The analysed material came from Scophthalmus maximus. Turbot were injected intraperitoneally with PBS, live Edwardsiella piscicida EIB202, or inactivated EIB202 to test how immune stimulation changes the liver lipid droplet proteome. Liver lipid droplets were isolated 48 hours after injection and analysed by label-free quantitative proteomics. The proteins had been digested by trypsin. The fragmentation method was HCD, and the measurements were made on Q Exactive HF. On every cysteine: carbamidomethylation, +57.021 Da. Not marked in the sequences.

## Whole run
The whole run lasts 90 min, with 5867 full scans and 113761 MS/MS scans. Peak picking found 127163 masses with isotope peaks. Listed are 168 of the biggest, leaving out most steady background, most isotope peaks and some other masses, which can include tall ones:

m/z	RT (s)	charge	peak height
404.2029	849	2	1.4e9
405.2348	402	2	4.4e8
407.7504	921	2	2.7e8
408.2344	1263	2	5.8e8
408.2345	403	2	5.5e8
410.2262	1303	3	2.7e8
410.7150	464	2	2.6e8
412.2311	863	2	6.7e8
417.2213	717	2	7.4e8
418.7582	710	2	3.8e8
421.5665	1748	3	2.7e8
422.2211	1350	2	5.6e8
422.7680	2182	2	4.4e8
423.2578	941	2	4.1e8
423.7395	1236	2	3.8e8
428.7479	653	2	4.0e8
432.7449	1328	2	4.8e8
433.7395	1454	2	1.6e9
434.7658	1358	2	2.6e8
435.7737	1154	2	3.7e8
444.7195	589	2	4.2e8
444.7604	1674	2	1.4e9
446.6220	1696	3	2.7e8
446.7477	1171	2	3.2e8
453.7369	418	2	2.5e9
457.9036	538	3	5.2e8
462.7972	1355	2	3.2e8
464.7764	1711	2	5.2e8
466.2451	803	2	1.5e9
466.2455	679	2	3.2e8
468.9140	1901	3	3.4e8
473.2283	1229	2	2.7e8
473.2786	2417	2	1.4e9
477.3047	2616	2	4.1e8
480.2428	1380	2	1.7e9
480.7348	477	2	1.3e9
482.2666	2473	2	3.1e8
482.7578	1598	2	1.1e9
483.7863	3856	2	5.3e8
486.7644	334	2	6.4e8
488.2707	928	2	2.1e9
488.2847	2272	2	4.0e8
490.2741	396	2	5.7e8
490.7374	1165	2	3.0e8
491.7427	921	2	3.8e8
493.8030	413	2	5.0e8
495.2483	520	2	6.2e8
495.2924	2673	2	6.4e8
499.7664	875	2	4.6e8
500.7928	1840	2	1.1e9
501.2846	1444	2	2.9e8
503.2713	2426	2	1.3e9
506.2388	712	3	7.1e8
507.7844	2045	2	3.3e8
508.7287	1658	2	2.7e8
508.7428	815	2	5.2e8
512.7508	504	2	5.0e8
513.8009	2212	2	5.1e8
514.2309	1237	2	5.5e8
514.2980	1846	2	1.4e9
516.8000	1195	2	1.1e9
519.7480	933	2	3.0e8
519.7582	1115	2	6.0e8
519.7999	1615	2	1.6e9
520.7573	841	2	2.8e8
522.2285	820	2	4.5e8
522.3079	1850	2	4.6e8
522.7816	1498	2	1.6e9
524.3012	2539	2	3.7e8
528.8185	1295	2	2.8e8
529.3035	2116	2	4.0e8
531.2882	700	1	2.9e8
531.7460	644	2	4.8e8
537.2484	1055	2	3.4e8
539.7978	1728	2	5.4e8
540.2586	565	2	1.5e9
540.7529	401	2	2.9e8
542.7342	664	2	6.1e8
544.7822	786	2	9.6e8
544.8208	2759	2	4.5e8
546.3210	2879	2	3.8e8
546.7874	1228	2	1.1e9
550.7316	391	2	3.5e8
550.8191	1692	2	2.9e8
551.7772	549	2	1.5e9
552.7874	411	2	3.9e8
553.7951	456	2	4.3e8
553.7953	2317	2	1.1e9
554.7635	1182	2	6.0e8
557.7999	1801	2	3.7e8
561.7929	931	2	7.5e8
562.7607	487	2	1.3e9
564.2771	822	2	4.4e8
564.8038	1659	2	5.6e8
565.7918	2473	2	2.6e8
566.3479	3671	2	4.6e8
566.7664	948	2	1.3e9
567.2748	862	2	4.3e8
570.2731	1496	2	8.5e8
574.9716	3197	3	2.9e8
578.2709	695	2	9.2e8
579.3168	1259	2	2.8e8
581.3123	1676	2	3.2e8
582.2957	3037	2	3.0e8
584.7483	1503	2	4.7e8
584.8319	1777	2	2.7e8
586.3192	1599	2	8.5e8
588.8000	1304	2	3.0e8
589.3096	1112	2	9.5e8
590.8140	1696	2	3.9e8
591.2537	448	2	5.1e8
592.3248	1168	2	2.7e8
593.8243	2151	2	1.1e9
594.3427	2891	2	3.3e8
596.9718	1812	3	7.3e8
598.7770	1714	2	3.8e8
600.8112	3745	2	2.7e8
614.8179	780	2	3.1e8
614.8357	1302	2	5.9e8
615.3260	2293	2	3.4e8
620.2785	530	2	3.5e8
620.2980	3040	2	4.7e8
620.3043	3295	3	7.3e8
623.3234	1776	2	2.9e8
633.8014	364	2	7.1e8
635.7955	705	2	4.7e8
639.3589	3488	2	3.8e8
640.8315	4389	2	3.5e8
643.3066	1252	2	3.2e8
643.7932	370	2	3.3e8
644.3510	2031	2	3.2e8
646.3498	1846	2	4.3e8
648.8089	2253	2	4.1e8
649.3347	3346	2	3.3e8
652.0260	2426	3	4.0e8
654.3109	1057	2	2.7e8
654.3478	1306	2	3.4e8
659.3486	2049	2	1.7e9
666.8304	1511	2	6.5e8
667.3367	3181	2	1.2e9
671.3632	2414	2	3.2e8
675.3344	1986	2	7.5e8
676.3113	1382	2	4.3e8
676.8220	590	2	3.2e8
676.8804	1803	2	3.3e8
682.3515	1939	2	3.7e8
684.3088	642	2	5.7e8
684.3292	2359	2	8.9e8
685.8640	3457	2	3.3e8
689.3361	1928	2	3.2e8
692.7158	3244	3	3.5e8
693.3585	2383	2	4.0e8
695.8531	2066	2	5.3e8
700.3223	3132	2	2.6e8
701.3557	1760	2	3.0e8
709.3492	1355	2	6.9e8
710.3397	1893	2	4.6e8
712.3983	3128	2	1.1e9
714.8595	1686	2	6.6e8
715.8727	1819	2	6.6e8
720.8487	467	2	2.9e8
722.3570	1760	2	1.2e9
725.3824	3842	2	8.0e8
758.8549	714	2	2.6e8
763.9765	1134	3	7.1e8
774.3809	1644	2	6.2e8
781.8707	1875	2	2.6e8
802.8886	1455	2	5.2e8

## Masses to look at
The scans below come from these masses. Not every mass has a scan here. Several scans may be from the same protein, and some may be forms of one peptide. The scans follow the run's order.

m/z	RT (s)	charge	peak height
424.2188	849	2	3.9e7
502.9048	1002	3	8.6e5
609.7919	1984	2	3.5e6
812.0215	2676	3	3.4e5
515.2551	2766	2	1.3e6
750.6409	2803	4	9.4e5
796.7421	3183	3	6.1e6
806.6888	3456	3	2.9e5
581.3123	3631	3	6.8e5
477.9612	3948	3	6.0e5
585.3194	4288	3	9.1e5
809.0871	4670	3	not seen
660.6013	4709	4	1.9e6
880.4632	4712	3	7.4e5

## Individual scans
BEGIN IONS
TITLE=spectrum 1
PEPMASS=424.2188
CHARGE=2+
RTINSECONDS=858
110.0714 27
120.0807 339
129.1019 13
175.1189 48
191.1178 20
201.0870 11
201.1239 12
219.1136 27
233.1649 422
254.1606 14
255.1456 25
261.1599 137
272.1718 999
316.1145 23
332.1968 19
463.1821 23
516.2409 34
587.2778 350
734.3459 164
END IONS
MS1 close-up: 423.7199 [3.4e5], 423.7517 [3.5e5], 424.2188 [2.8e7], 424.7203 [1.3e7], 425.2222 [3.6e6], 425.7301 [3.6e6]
Annotated peaks: 175.12 [y1]; 272.17 [y2]; 516.24 [y4]; 587.28 [y5]; 734.35 [y6]; 261.16 [b2]; 332.20 [b3]; 254.16 [y2-H2O]; 255.15 [y2-NH3]; 233.16 [a2]; 191.12 [internal FA-CO]; 201.09 [internal AE]; 219.11 [internal FA]; 316.11 [internal AED]; 463.18 [internal FAED]; 120.08 [imm. F]
Peptide: LFAEDPR
Reliability: 99%
Other possibilities: none in contention
Protein: Cystatin fetuin-B-type domain-containing protein (F2P81_005273, A0A6A4TFV0)

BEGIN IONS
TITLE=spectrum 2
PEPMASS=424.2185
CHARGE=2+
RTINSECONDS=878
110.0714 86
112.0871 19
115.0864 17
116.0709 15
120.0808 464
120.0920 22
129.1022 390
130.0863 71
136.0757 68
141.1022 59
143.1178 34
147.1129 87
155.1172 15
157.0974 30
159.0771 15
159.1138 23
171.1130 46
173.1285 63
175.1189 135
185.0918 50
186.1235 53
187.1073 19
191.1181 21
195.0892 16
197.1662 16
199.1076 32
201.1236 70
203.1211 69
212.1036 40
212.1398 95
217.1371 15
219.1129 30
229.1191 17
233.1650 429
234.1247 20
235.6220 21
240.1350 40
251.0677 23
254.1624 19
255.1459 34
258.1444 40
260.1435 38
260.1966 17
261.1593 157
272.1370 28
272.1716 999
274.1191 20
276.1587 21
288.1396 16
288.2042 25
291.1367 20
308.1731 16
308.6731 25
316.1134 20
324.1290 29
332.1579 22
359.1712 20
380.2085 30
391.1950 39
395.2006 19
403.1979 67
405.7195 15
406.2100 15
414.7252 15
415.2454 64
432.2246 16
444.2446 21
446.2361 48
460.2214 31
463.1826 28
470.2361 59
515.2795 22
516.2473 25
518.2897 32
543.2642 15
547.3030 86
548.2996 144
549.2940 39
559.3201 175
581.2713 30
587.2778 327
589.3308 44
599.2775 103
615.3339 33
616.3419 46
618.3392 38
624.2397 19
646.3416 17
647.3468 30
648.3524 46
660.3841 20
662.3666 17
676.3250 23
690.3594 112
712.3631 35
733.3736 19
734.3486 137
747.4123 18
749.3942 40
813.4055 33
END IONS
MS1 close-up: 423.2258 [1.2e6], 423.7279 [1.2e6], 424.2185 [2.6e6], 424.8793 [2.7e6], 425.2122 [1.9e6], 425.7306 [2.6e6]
The same precursor as scan 1 and at about the same time. Shared peaks include that scan's b2, y1, y2, y5 and y6.
Annotated peaks: 175.12 [y1]; 272.17 [y2]; 587.28 [y5]; 734.35 [y6]; 261.16 [b2]; 254.16 [y2-H2O]; 255.15 [y2-NH3]; 233.17 [a2]; 191.12 [internal FA-CO]; 219.11 [internal FA]; 316.11 [internal AED]; 463.18 [internal FAED]; 112.09 [imm. R-NH3]; 120.08 [imm. F]
Peptide: LFAEDPR
Reliability: 90%
Other possibilities: none in contention
Protein: Cystatin fetuin-B-type domain-containing protein (F2P81_005273, A0A6A4TFV0)
Apparently also in the isolation window: TPNFTLEGHEK (3+), giving 147.11 [y1]; 199.11 [b2]; 460.22 [b4]; 470.24 [y4]; 599.28 [y5]; 712.36 [y6]; 813.41 [y7]

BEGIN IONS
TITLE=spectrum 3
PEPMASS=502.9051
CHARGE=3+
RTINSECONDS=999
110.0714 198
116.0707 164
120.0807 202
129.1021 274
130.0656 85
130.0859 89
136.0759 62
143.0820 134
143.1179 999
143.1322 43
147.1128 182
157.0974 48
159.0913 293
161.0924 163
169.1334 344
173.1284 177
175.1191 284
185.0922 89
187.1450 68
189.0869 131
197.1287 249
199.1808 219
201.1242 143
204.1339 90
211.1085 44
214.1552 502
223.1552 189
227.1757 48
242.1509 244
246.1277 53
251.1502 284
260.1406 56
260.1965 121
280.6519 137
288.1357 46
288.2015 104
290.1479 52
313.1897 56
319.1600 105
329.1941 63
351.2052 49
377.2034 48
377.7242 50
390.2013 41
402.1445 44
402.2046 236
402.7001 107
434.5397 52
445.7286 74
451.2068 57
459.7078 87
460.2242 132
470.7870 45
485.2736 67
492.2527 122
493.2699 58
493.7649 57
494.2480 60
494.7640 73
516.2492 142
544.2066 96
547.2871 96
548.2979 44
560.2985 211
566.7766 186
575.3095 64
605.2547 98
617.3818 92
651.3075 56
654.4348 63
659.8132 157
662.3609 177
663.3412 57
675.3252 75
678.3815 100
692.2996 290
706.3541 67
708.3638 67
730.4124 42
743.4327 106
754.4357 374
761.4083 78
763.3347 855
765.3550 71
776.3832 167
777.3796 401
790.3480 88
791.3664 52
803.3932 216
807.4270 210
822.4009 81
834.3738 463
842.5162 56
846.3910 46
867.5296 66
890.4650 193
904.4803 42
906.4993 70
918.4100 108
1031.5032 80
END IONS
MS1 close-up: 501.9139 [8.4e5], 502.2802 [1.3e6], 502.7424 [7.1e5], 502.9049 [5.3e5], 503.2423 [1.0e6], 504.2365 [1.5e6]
Annotated peaks: 175.12 [y1]; 560.30 [y4]; 280.65 [y4 2+]; 675.33 [y5]; 790.35 [y6]; 918.41 [y7]; 459.71 [y7 2+]; 1031.50 [y8]; 516.25 [y8 2+]; 566.78 [y9 2+]; 659.81 [y10 2+]; 189.09 [b2]; 651.31 [y10-NH3 2+]; 161.09 [a2]; 159.09 [imm. W]
Peptide: STWTLQDDPCKR
Reliability: 99%
Other possibilities: none in contention
Protein: Chloride channel CLIC-like protein 1 (clcc1, A0A2U9C3B3)

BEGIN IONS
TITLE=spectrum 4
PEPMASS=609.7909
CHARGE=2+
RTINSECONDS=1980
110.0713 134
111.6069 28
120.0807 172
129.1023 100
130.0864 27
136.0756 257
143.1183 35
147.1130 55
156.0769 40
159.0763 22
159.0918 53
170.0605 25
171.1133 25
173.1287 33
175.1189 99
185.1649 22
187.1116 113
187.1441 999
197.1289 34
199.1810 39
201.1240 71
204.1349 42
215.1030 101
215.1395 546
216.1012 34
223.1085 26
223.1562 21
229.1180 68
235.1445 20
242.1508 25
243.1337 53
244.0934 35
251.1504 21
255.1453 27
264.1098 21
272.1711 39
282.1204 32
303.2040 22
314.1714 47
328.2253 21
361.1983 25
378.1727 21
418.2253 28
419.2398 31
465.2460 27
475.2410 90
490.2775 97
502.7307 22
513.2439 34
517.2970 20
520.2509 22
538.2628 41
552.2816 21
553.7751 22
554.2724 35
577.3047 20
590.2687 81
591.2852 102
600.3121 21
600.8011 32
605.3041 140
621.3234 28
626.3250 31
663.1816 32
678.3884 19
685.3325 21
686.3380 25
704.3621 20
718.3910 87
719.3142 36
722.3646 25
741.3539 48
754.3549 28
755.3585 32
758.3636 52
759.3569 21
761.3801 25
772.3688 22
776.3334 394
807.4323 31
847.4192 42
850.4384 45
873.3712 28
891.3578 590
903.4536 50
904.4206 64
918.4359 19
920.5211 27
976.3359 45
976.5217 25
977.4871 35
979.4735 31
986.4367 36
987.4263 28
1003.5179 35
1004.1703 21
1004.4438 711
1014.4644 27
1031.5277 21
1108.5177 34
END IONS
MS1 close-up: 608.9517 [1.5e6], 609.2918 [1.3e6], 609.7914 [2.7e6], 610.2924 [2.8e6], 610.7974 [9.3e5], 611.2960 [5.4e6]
Annotated peaks: 175.12 [y1]; 361.20 [y2]; 475.24 [y3]; 590.27 [y4]; 719.31 [y5]; 776.33 [y6]; 891.36 [y7]; 1004.44 [y8]; 502.73 [y8 2+]; 215.14 [b2]; 328.23 [b3]; 986.44 [y8-H2O]; 987.43 [y8-NH3]; 197.13 [b2-H2O]; 187.14 [a2]; 201.12 [internal LD-CO]; 229.12 [internal LD]; 159.09 [imm. W]
Peptide: TLLDGEDNWR
Reliability: 99%
Other possibilities: none in contention
Protein: Chloride channel CLIC-like protein 1 (clcc1, A0A2U9C3B3)
Apparently also in the isolation window: HIDTAFSYENEVDVGK (3+), giving 147.11 [y1]; 204.13 [y2]; 251.15 [b2]; 303.20 [y3]; 517.30 [y5]; 538.26 [b5]; 685.33 [b6]

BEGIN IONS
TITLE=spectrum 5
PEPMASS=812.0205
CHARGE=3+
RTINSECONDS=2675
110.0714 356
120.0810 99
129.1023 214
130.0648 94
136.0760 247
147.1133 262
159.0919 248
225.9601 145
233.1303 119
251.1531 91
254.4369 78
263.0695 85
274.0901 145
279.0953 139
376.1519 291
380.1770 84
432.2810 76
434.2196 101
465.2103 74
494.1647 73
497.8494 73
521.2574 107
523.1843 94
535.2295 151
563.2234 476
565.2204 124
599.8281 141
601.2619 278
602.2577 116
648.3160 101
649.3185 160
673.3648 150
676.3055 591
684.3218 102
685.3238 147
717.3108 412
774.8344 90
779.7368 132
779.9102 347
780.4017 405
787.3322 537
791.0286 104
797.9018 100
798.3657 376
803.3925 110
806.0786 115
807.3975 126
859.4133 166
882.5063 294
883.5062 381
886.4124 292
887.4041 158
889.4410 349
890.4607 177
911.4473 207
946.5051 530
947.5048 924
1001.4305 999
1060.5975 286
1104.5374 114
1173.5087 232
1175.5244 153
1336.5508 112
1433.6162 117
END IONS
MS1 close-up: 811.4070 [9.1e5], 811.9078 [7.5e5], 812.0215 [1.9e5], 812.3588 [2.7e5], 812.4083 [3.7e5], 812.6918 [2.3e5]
Annotated peaks: 147.11 [y1]; 521.26 [y5]; 684.32 [y6]; 798.37 [y7]; 911.45 [y8]; 1173.51 [y10]; 1336.55 [y11]; 1433.62 [y12]; 717.31 [y12 2+]; 774.83 [y13 2+]; 601.26 [b5]; 787.33 [b6]; 886.41 [b7]; 1001.43 [b8]; 129.10 [y1-H2O]; 159.09 [y3-H2O 2+]; 120.08 [b2-NH3 2+]; 376.15 [internal DPY]; 523.18 [internal PYDM[Oxidation]]; 136.08 [imm. Y]
Peptide: RVDDDWVDPYDM[Oxidation]INYDASTK
Reliability: 99%
Other possibilities: none in contention
Protein: Chloride channel CLIC-like protein 1 (clcc1, A0A2U9C3B3)
Apparently also in the isolation window: DYFHLPAQAM[Oxidation]VSVK (2+), giving 279.10 [b2]; 432.28 [y4]; 563.22 [b4]; 676.31 [b5]; 946.51 [y9]

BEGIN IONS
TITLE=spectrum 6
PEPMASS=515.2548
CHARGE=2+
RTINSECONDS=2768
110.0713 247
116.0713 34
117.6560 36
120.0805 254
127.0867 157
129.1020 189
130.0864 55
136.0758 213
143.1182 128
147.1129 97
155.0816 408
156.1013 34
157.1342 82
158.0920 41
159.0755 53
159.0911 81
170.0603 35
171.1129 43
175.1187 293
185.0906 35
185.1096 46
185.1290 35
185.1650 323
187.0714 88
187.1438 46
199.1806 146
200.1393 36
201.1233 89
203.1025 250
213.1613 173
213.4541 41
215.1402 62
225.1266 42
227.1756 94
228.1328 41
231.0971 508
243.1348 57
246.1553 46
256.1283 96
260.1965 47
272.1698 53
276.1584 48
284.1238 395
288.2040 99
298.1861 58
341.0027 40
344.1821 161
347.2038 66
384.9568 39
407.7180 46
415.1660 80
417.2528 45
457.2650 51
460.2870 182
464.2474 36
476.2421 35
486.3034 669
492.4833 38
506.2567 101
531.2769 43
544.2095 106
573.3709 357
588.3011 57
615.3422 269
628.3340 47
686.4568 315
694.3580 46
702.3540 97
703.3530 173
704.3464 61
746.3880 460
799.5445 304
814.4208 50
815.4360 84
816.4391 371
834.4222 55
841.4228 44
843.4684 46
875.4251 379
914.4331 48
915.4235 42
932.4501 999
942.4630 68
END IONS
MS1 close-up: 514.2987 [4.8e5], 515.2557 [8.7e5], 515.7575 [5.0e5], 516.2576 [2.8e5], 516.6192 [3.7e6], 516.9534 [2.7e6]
Annotated peaks: 175.12 [y1]; 288.20 [y2]; 486.30 [y4]; 615.34 [y5]; 746.39 [y6]; 875.43 [y7]; 932.45 [y8]; 155.08 [b2]; 284.12 [b3]; 415.17 [b4]; 544.21 [b5]; 158.09 [y1-NH3]; 914.43 [y8-H2O]; 915.42 [y8-NH3]; 127.09 [a2]; 256.13 [a3]; 506.26 [precursor-H2O 2+]; 159.08 [internal GE-CO]; 187.07 [internal GE]; 187.14 [internal TI-CO]; 215.14 [internal TI]
Peptide: PGEMEPTIR
Reliability: 99%
Other possibilities: none in contention
Protein: Cystatin fetuin-B-type domain-containing protein (F2P81_005273, A0A6A4TFV0)

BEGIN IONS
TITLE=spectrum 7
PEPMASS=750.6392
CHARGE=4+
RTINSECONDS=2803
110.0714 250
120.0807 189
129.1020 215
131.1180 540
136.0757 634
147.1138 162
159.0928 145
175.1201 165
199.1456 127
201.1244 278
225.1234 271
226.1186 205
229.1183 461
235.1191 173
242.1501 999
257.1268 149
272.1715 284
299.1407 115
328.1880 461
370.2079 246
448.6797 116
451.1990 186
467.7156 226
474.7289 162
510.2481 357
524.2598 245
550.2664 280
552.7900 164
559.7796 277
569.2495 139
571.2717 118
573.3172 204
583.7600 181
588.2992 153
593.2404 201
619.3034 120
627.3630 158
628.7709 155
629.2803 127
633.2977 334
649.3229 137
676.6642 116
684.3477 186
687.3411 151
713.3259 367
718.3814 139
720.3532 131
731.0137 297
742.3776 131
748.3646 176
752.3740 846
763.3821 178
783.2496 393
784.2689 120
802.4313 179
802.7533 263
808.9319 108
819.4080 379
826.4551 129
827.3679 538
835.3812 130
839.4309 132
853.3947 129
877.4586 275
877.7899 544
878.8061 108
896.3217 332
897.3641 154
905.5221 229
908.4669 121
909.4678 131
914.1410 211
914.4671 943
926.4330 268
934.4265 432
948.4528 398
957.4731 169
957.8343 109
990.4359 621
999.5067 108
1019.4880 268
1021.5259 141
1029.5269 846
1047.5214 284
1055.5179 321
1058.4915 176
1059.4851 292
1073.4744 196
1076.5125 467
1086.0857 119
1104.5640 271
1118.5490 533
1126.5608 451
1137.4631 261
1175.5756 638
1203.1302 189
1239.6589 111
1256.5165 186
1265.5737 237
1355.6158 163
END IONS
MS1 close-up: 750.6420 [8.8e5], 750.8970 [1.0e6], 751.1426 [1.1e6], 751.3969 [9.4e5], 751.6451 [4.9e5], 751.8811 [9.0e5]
Annotated peaks: 175.12 [y1]; 272.17 [y2]; 627.36 [y5]; 826.46 [y7]; 1055.52 [y10]; 1126.56 [y11]; 1239.66 [y12]; 1029.53 [y20 2+]; 1203.13 [y23 2+]; 802.43 [y23 3+]; 877.46 [y25 3+]; 242.15 [b2]; 370.21 [b3]; 225.12 [b2-NH3]; 1021.53 [b20-NH3 2+]; 110.07 [imm. H]; 877.79 [y25 3+ isotope]
Peptide: LQQPQPHIPGIEGIDHLAGGDAQQQVPR
Reliability: 90%
Other possibilities: none in contention
Protein: Chloride channel CLIC-like protein 1 (clcc1, A0A2U9C3B3)

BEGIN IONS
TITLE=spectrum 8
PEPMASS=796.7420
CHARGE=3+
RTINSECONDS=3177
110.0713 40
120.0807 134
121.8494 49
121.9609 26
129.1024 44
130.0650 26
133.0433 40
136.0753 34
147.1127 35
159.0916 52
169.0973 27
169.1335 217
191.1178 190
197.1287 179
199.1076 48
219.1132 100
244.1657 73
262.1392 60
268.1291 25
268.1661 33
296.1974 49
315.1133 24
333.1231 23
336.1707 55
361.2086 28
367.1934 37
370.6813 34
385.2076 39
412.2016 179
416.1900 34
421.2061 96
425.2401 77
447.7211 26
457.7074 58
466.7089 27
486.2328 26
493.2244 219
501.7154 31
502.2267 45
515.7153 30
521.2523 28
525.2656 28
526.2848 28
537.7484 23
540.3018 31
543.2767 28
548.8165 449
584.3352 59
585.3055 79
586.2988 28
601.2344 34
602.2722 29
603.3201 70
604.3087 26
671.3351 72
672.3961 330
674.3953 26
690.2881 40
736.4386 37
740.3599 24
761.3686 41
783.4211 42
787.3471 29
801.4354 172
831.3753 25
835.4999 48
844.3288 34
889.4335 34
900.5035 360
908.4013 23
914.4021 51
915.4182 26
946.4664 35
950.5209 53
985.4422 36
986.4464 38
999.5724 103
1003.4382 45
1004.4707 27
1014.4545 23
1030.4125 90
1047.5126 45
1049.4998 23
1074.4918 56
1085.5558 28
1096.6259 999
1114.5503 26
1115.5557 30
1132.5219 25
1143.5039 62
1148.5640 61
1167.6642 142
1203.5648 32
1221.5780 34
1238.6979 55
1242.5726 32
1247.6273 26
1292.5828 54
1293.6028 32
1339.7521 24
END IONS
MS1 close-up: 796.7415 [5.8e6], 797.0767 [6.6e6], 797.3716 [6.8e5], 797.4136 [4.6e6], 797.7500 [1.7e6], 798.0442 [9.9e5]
Annotated peaks: 147.11 [y1]; 262.14 [y2]; 361.21 [y3]; 672.40 [y6]; 801.44 [y7]; 900.50 [y8]; 999.57 [y9]; 1096.63 [y10]; 548.82 [y10 2+]; 1167.66 [y11]; 584.34 [y11 2+]; 1238.70 [y12]; 1339.75 [y13]; 1085.56 [y21 2+]; 219.11 [b2]; 603.32 [b6]; 889.43 [b9]; 129.10 [y1-H2O]; 783.42 [y7-H2O]; 540.30 [y10-NH3 2+]; 486.23 [b5-H2O]; 585.31 [b6-H2O]; 191.12 [a2]; 169.10 [internal AP]; 169.13 [internal PV-CO]; 197.13 [internal PV]; 199.11 [internal PT]; 268.17 [internal APV]; 296.20 [internal PVV]; 315.11 [internal CTA-H2O]; 333.12 [internal CTA]; 385.21 [internal PTSV]; 425.24 [internal PVVE]; 526.28 [internal PTLVD]; 543.28 [internal PTSVSA]; 120.08 [imm. F]; 133.04 [imm. C(cam)]
Peptide: AFPTSVSAQCTAAPVVEPTLVDK
Reliability: 99%
Other possibilities: none in contention
Protein: Cystatin fetuin-B-type domain-containing protein (F2P81_005273, A0A6A4TFV0)

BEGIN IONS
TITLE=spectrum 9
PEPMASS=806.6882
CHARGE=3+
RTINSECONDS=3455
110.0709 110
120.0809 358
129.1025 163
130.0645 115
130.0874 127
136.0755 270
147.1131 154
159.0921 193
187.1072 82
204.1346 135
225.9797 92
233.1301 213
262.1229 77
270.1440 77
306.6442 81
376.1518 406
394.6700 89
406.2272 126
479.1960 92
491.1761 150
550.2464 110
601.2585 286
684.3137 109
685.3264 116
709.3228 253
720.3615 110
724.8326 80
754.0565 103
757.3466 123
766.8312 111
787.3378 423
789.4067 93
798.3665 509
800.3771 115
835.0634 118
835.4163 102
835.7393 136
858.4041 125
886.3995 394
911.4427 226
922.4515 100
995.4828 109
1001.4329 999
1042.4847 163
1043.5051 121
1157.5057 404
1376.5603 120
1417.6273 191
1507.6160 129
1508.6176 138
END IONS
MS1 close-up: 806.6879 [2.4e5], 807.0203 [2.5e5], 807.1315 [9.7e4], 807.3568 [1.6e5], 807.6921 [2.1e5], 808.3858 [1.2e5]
Against scan 5, this peptide measures about 16.00 Da lighter. The peaks in common include scan 5's b5, b6, b7, b8, y1, y6, y7 and y8. Shifted by that mass, divided by the ion's charge: scan 5's y10 to 1157.51, y12 to 1417.63, y12 2+ to 709.32, y13 2+ to 766.83.
Annotated peaks: 147.11 [y1]; 406.23 [y4]; 684.31 [y6]; 798.37 [y7]; 911.44 [y8]; 1042.48 [y9]; 1157.51 [y10]; 1417.63 [y12]; 709.32 [y12 2+]; 766.83 [y13 2+]; 601.26 [b5]; 787.34 [b6]; 886.40 [b7]; 1001.43 [b8]; 1376.56 [b11]; 1507.62 [b12]; 129.10 [y1-H2O]; 130.09 [y1-NH3]; 159.09 [y3-H2O 2+]; 120.08 [b2-NH3 2+]; 858.40 [a7]; 376.15 [internal DPY]; 491.18 [internal DPYD]; 136.08 [imm. Y]; 1508.62 [b12 isotope]
Peptide: RVDDDWVDPYDMINYDASTK
Reliability: 99%
Other possibilities: none in contention
Protein: Chloride channel CLIC-like protein 1 (clcc1, A0A2U9C3B3)

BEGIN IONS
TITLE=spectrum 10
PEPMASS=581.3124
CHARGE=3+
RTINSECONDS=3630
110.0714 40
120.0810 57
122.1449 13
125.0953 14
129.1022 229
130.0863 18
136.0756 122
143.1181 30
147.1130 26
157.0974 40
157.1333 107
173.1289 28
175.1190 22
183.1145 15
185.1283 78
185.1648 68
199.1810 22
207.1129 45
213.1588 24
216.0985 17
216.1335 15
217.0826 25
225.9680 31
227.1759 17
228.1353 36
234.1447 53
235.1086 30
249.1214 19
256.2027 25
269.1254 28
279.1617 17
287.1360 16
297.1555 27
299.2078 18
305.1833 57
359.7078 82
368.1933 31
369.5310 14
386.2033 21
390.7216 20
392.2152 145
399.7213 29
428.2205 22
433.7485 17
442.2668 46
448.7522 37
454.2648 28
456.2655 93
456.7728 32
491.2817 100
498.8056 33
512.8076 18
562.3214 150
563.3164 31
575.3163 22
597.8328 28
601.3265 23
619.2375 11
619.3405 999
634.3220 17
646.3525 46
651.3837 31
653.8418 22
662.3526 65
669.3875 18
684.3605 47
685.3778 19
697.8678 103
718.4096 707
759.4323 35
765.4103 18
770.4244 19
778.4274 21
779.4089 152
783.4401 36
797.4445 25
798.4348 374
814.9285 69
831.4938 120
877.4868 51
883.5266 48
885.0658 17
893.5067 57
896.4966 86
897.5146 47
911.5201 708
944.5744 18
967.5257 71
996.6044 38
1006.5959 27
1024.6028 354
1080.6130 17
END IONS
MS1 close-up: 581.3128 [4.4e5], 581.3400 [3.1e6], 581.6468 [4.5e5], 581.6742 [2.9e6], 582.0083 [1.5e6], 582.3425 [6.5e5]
Annotated peaks: 175.12 [y1]; 575.32 [y5]; 646.35 [y6]; 759.43 [y7]; 896.50 [y8]; 448.75 [y8 2+]; 967.53 [y9]; 1080.61 [y10]; 597.83 [y11 2+]; 662.35 [y12 2+]; 697.87 [y13 2+]; 779.41 [y14 2+]; 814.93 [y15 2+]; 185.13 [b2]; 653.84 [y12-NH3 2+]; 157.13 [a2]; 110.07 [imm. H]; 136.08 [imm. Y]
Peptide: LAYAENIAHLAESALR
Reliability: 99%
Other possibilities: none in contention
Protein: non-specific serine/threonine protein kinase (pik3r4, A0A8D3AYI5)
Apparently also in the isolation window: KVGPSLSELIVGAVSASK (3+), giving 147.11 [y1]; 234.14 [y2]; 305.18 [y3]; 392.22 [y4]; 491.28 [y5]; 562.32 [y6]; 619.34 [y7]; 718.41 [y8]; 798.43 [b8]; 831.49 [y9]; 911.52 [b9]; 944.57 [y10]; 1024.60 [b10]

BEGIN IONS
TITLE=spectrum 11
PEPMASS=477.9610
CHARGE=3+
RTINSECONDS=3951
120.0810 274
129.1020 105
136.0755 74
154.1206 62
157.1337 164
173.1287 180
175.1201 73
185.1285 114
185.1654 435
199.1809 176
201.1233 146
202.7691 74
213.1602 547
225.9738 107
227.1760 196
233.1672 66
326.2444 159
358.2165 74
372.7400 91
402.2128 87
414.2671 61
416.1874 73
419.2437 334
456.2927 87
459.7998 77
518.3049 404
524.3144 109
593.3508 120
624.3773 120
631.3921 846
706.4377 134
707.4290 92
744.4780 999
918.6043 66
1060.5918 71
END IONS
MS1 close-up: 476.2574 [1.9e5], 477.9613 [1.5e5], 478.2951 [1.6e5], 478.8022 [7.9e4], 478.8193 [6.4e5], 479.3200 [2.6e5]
Annotated peaks: 175.12 [y1]; 456.29 [y4]; 593.35 [y5]; 706.44 [y6]; 459.80 [y8 2+]; 524.31 [y9 2+]; 624.38 [y11 2+]; 185.13 [b2]; 157.13 [a2]
Peptide: LASLELVLHLAPR
Reliability: 98%
Other possibilities: none in contention
Protein: non-specific serine/threonine protein kinase (pik3r4, A0A8D3AYI5)

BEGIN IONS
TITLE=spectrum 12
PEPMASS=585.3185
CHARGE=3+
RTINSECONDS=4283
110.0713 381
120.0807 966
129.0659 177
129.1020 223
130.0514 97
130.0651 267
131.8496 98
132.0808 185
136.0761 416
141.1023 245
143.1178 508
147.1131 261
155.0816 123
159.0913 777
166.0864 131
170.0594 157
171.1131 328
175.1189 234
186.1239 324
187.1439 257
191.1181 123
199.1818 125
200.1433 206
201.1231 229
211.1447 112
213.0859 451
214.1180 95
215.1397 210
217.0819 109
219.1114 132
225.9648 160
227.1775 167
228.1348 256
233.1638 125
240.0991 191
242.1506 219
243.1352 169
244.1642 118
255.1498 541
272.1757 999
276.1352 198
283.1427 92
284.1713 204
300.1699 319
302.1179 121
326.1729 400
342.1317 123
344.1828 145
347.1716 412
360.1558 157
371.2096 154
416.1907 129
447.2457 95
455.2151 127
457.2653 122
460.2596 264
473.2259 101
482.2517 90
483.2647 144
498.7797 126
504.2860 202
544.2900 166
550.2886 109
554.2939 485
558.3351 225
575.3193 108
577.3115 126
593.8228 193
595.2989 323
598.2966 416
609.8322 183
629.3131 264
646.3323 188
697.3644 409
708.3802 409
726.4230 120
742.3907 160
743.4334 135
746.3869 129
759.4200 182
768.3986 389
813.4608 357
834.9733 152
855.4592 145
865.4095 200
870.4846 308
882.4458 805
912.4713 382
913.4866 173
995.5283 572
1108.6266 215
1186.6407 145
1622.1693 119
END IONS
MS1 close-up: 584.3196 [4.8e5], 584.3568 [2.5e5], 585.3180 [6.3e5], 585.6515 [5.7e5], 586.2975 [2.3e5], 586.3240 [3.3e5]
Annotated peaks: 147.11 [y1]; 284.17 [y2]; 483.26 [y4]; 598.30 [y5]; 697.36 [y6]; 768.40 [y7]; 882.45 [y8]; 995.53 [y9]; 1108.63 [y10]; 300.17 [b2]; 371.21 [b3]; 646.33 [b5]; 759.42 [b6]; 129.10 [y1-H2O]; 865.41 [y8-NH3]; 609.83 [y11-H2O 2+]; 629.31 [b5-NH3]; 742.39 [b6-NH3]; 272.18 [a2]; 347.17 [internal AFQ]; 460.26 [internal LAFQ]; 110.07 [imm. H]; 120.08 [imm. F]; 159.09 [imm. W]
Peptide: WLAFQILNAVDQAHK
Reliability: 99%
Other possibilities: none in contention
Protein: non-specific serine/threonine protein kinase (pik3r4, A0A8D3AYI5)

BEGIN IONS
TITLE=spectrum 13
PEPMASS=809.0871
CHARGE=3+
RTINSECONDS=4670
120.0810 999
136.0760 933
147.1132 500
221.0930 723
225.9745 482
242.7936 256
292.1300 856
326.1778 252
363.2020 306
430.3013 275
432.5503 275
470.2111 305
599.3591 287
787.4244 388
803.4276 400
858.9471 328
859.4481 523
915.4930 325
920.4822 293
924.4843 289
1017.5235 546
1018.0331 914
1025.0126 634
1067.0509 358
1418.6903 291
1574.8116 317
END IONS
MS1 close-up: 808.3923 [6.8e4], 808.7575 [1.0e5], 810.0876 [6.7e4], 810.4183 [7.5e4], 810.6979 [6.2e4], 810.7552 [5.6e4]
Annotated peaks: 147.11 [y1]; 470.21 [y3]; 858.95 [y15 2+]; 915.49 [y16 2+]; 1017.52 [y18 2+]; 1067.05 [y19 2+]; 221.09 [b2]; 292.13 [b3]; 120.08 [imm. F]; 136.08 [imm. Y]; 859.45 [y15 2+ isotope]; 1018.03 [y18 2+ isotope]
Peptide: YGAVGFITVVAQHLNVADVYCK selected as M+1
Reliability: 90%
Other possibilities: none in contention
Protein: non-specific serine/threonine protein kinase (pik3r4, A0A8D3AYI5)

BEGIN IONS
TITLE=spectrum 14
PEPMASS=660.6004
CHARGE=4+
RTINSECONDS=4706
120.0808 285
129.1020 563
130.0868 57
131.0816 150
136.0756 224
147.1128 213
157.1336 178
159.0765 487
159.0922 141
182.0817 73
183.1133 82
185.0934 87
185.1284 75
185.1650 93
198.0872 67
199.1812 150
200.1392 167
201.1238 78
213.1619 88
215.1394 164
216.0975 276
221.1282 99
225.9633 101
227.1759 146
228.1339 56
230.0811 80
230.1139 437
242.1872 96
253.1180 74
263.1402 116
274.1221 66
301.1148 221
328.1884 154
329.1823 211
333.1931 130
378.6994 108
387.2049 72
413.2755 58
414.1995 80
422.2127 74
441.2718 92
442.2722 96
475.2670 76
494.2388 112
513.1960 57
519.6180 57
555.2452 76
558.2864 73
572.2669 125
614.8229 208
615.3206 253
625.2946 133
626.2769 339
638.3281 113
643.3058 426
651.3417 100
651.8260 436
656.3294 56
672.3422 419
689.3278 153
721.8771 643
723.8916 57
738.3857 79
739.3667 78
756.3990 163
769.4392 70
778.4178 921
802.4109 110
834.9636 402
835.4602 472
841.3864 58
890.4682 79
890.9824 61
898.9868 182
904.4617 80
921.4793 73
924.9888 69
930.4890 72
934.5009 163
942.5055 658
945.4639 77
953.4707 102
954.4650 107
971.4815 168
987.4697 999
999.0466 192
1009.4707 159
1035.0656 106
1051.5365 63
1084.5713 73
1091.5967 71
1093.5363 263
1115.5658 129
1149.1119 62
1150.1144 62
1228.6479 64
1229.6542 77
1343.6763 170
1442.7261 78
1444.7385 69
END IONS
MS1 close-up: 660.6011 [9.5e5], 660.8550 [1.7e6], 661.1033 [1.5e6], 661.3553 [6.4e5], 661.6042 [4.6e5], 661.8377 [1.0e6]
Annotated peaks: 147.11 [y1]; 333.19 [y2]; 475.27 [y4]; 638.33 [y5]; 987.47 [y8]; 494.24 [y8 2+]; 1115.57 [y9]; 558.29 [y9 2+]; 1228.65 [y10]; 614.82 [y10 2+]; 1343.68 [y11]; 672.34 [y11 2+]; 721.88 [y12 2+]; 778.42 [y13 2+]; 834.96 [y14 2+]; 898.99 [y15 2+]; 942.51 [y16 2+]; 999.05 [y17 2+]; 1091.60 [y19 2+]; 1149.11 [y20 2+]; 159.08 [b2]; 230.11 [b3]; 572.27 [b6]; 643.31 [b7]; 971.48 [b10]; 1084.57 [b11]; 129.10 [y1-H2O]; 130.09 [y1-NH3]; 387.20 [y3-NH3]; 890.47 [y15-NH3 2+]; 555.25 [b6-NH3]; 625.29 [b7-H2O]; 626.28 [b7-NH3]; 738.39 [b8-H2O]; 739.37 [b8-NH3]; 953.47 [b10-H2O]; 131.08 [a2]; 157.13 [internal AL-CO]; 183.11 [internal IS-H2O]; 185.13 [internal AL]; 185.17 [internal LV-CO]; 198.09 [internal SQ-H2O]; 199.18 [internal IL-CO]; 201.12 [internal IS]; 213.16 [internal LV]; 216.10 [internal SQ]; 227.18 [internal IL]; 242.19 [internal LK]; 301.11 [internal DNA]; 328.19 [internal LVD]; 329.18 [internal ISQ]; 414.20 [internal ALDN]; 441.27 [internal ILVD]; 136.08 [imm. Y]; 159.09 [imm. W]; 615.32 [y10 2+ isotope]; 835.46 [y14 2+ isotope]; 1229.65 [y10 isotope]
Peptide: TGALDNAISQILVDLKPHDYAAWK
Reliability: 99%
Other possibilities: none in contention
Protein: Chloride channel CLIC-like protein 1 (clcc1, A0A2U9C3B3)

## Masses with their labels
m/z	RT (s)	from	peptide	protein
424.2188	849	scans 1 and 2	LFAEDPR	Cystatin fetuin-B-type domain-containing protein (A0A6A4TFV0)
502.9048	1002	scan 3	STWTLQDDPCKR	clcc1
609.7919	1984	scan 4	TLLDGEDNWR	clcc1
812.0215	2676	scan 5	RVDDDWVDPYDM[Oxidation]INYDASTK	clcc1
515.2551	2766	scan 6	PGEMEPTIR	Cystatin fetuin-B-type domain-containing protein (A0A6A4TFV0)
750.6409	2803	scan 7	LQQPQPHIPGIEGIDHLAGGDAQQQVPR	clcc1
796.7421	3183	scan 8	AFPTSVSAQCTAAPVVEPTLVDK	Cystatin fetuin-B-type domain-containing protein (A0A6A4TFV0)
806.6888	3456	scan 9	RVDDDWVDPYDMINYDASTK	clcc1
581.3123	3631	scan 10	LAYAENIAHLAESALR	pik3r4
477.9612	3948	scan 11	LASLELVLHLAPR	pik3r4
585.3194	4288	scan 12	WLAFQILNAVDQAHK	pik3r4
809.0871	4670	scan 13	YGAVGFITVVAQHLNVADVYCK selected as M+1	pik3r4
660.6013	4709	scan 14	TGALDNAISQILVDLKPHDYAAWK	clcc1
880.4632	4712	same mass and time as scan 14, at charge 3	TGALDNAISQILVDLKPHDYAAWK	clcc1

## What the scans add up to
- Scans 1, 2, 6 and 8: 3 peptides of Cystatin fetuin-B-type domain-containing protein (F2P81_005273, A0A6A4TFV0). These scans cover residues 617-655 of its 660 residues.
- Scans 3, 4, 5, 7, 9 and 14: 5 peptides of Chloride channel CLIC-like protein 1 (clcc1, A0A2U9C3B3). These scans cover residues 18-37, 142-175, 276-287 and 384-411 of its 577 residues.
- Scans 10, 11, 12 and 13: 4 peptides of non-specific serine/threonine protein kinase (pik3r4, A0A8D3AYI5). These scans cover residues 125-139, 397-409, 481-496 and 674-695 of its 1346 residues.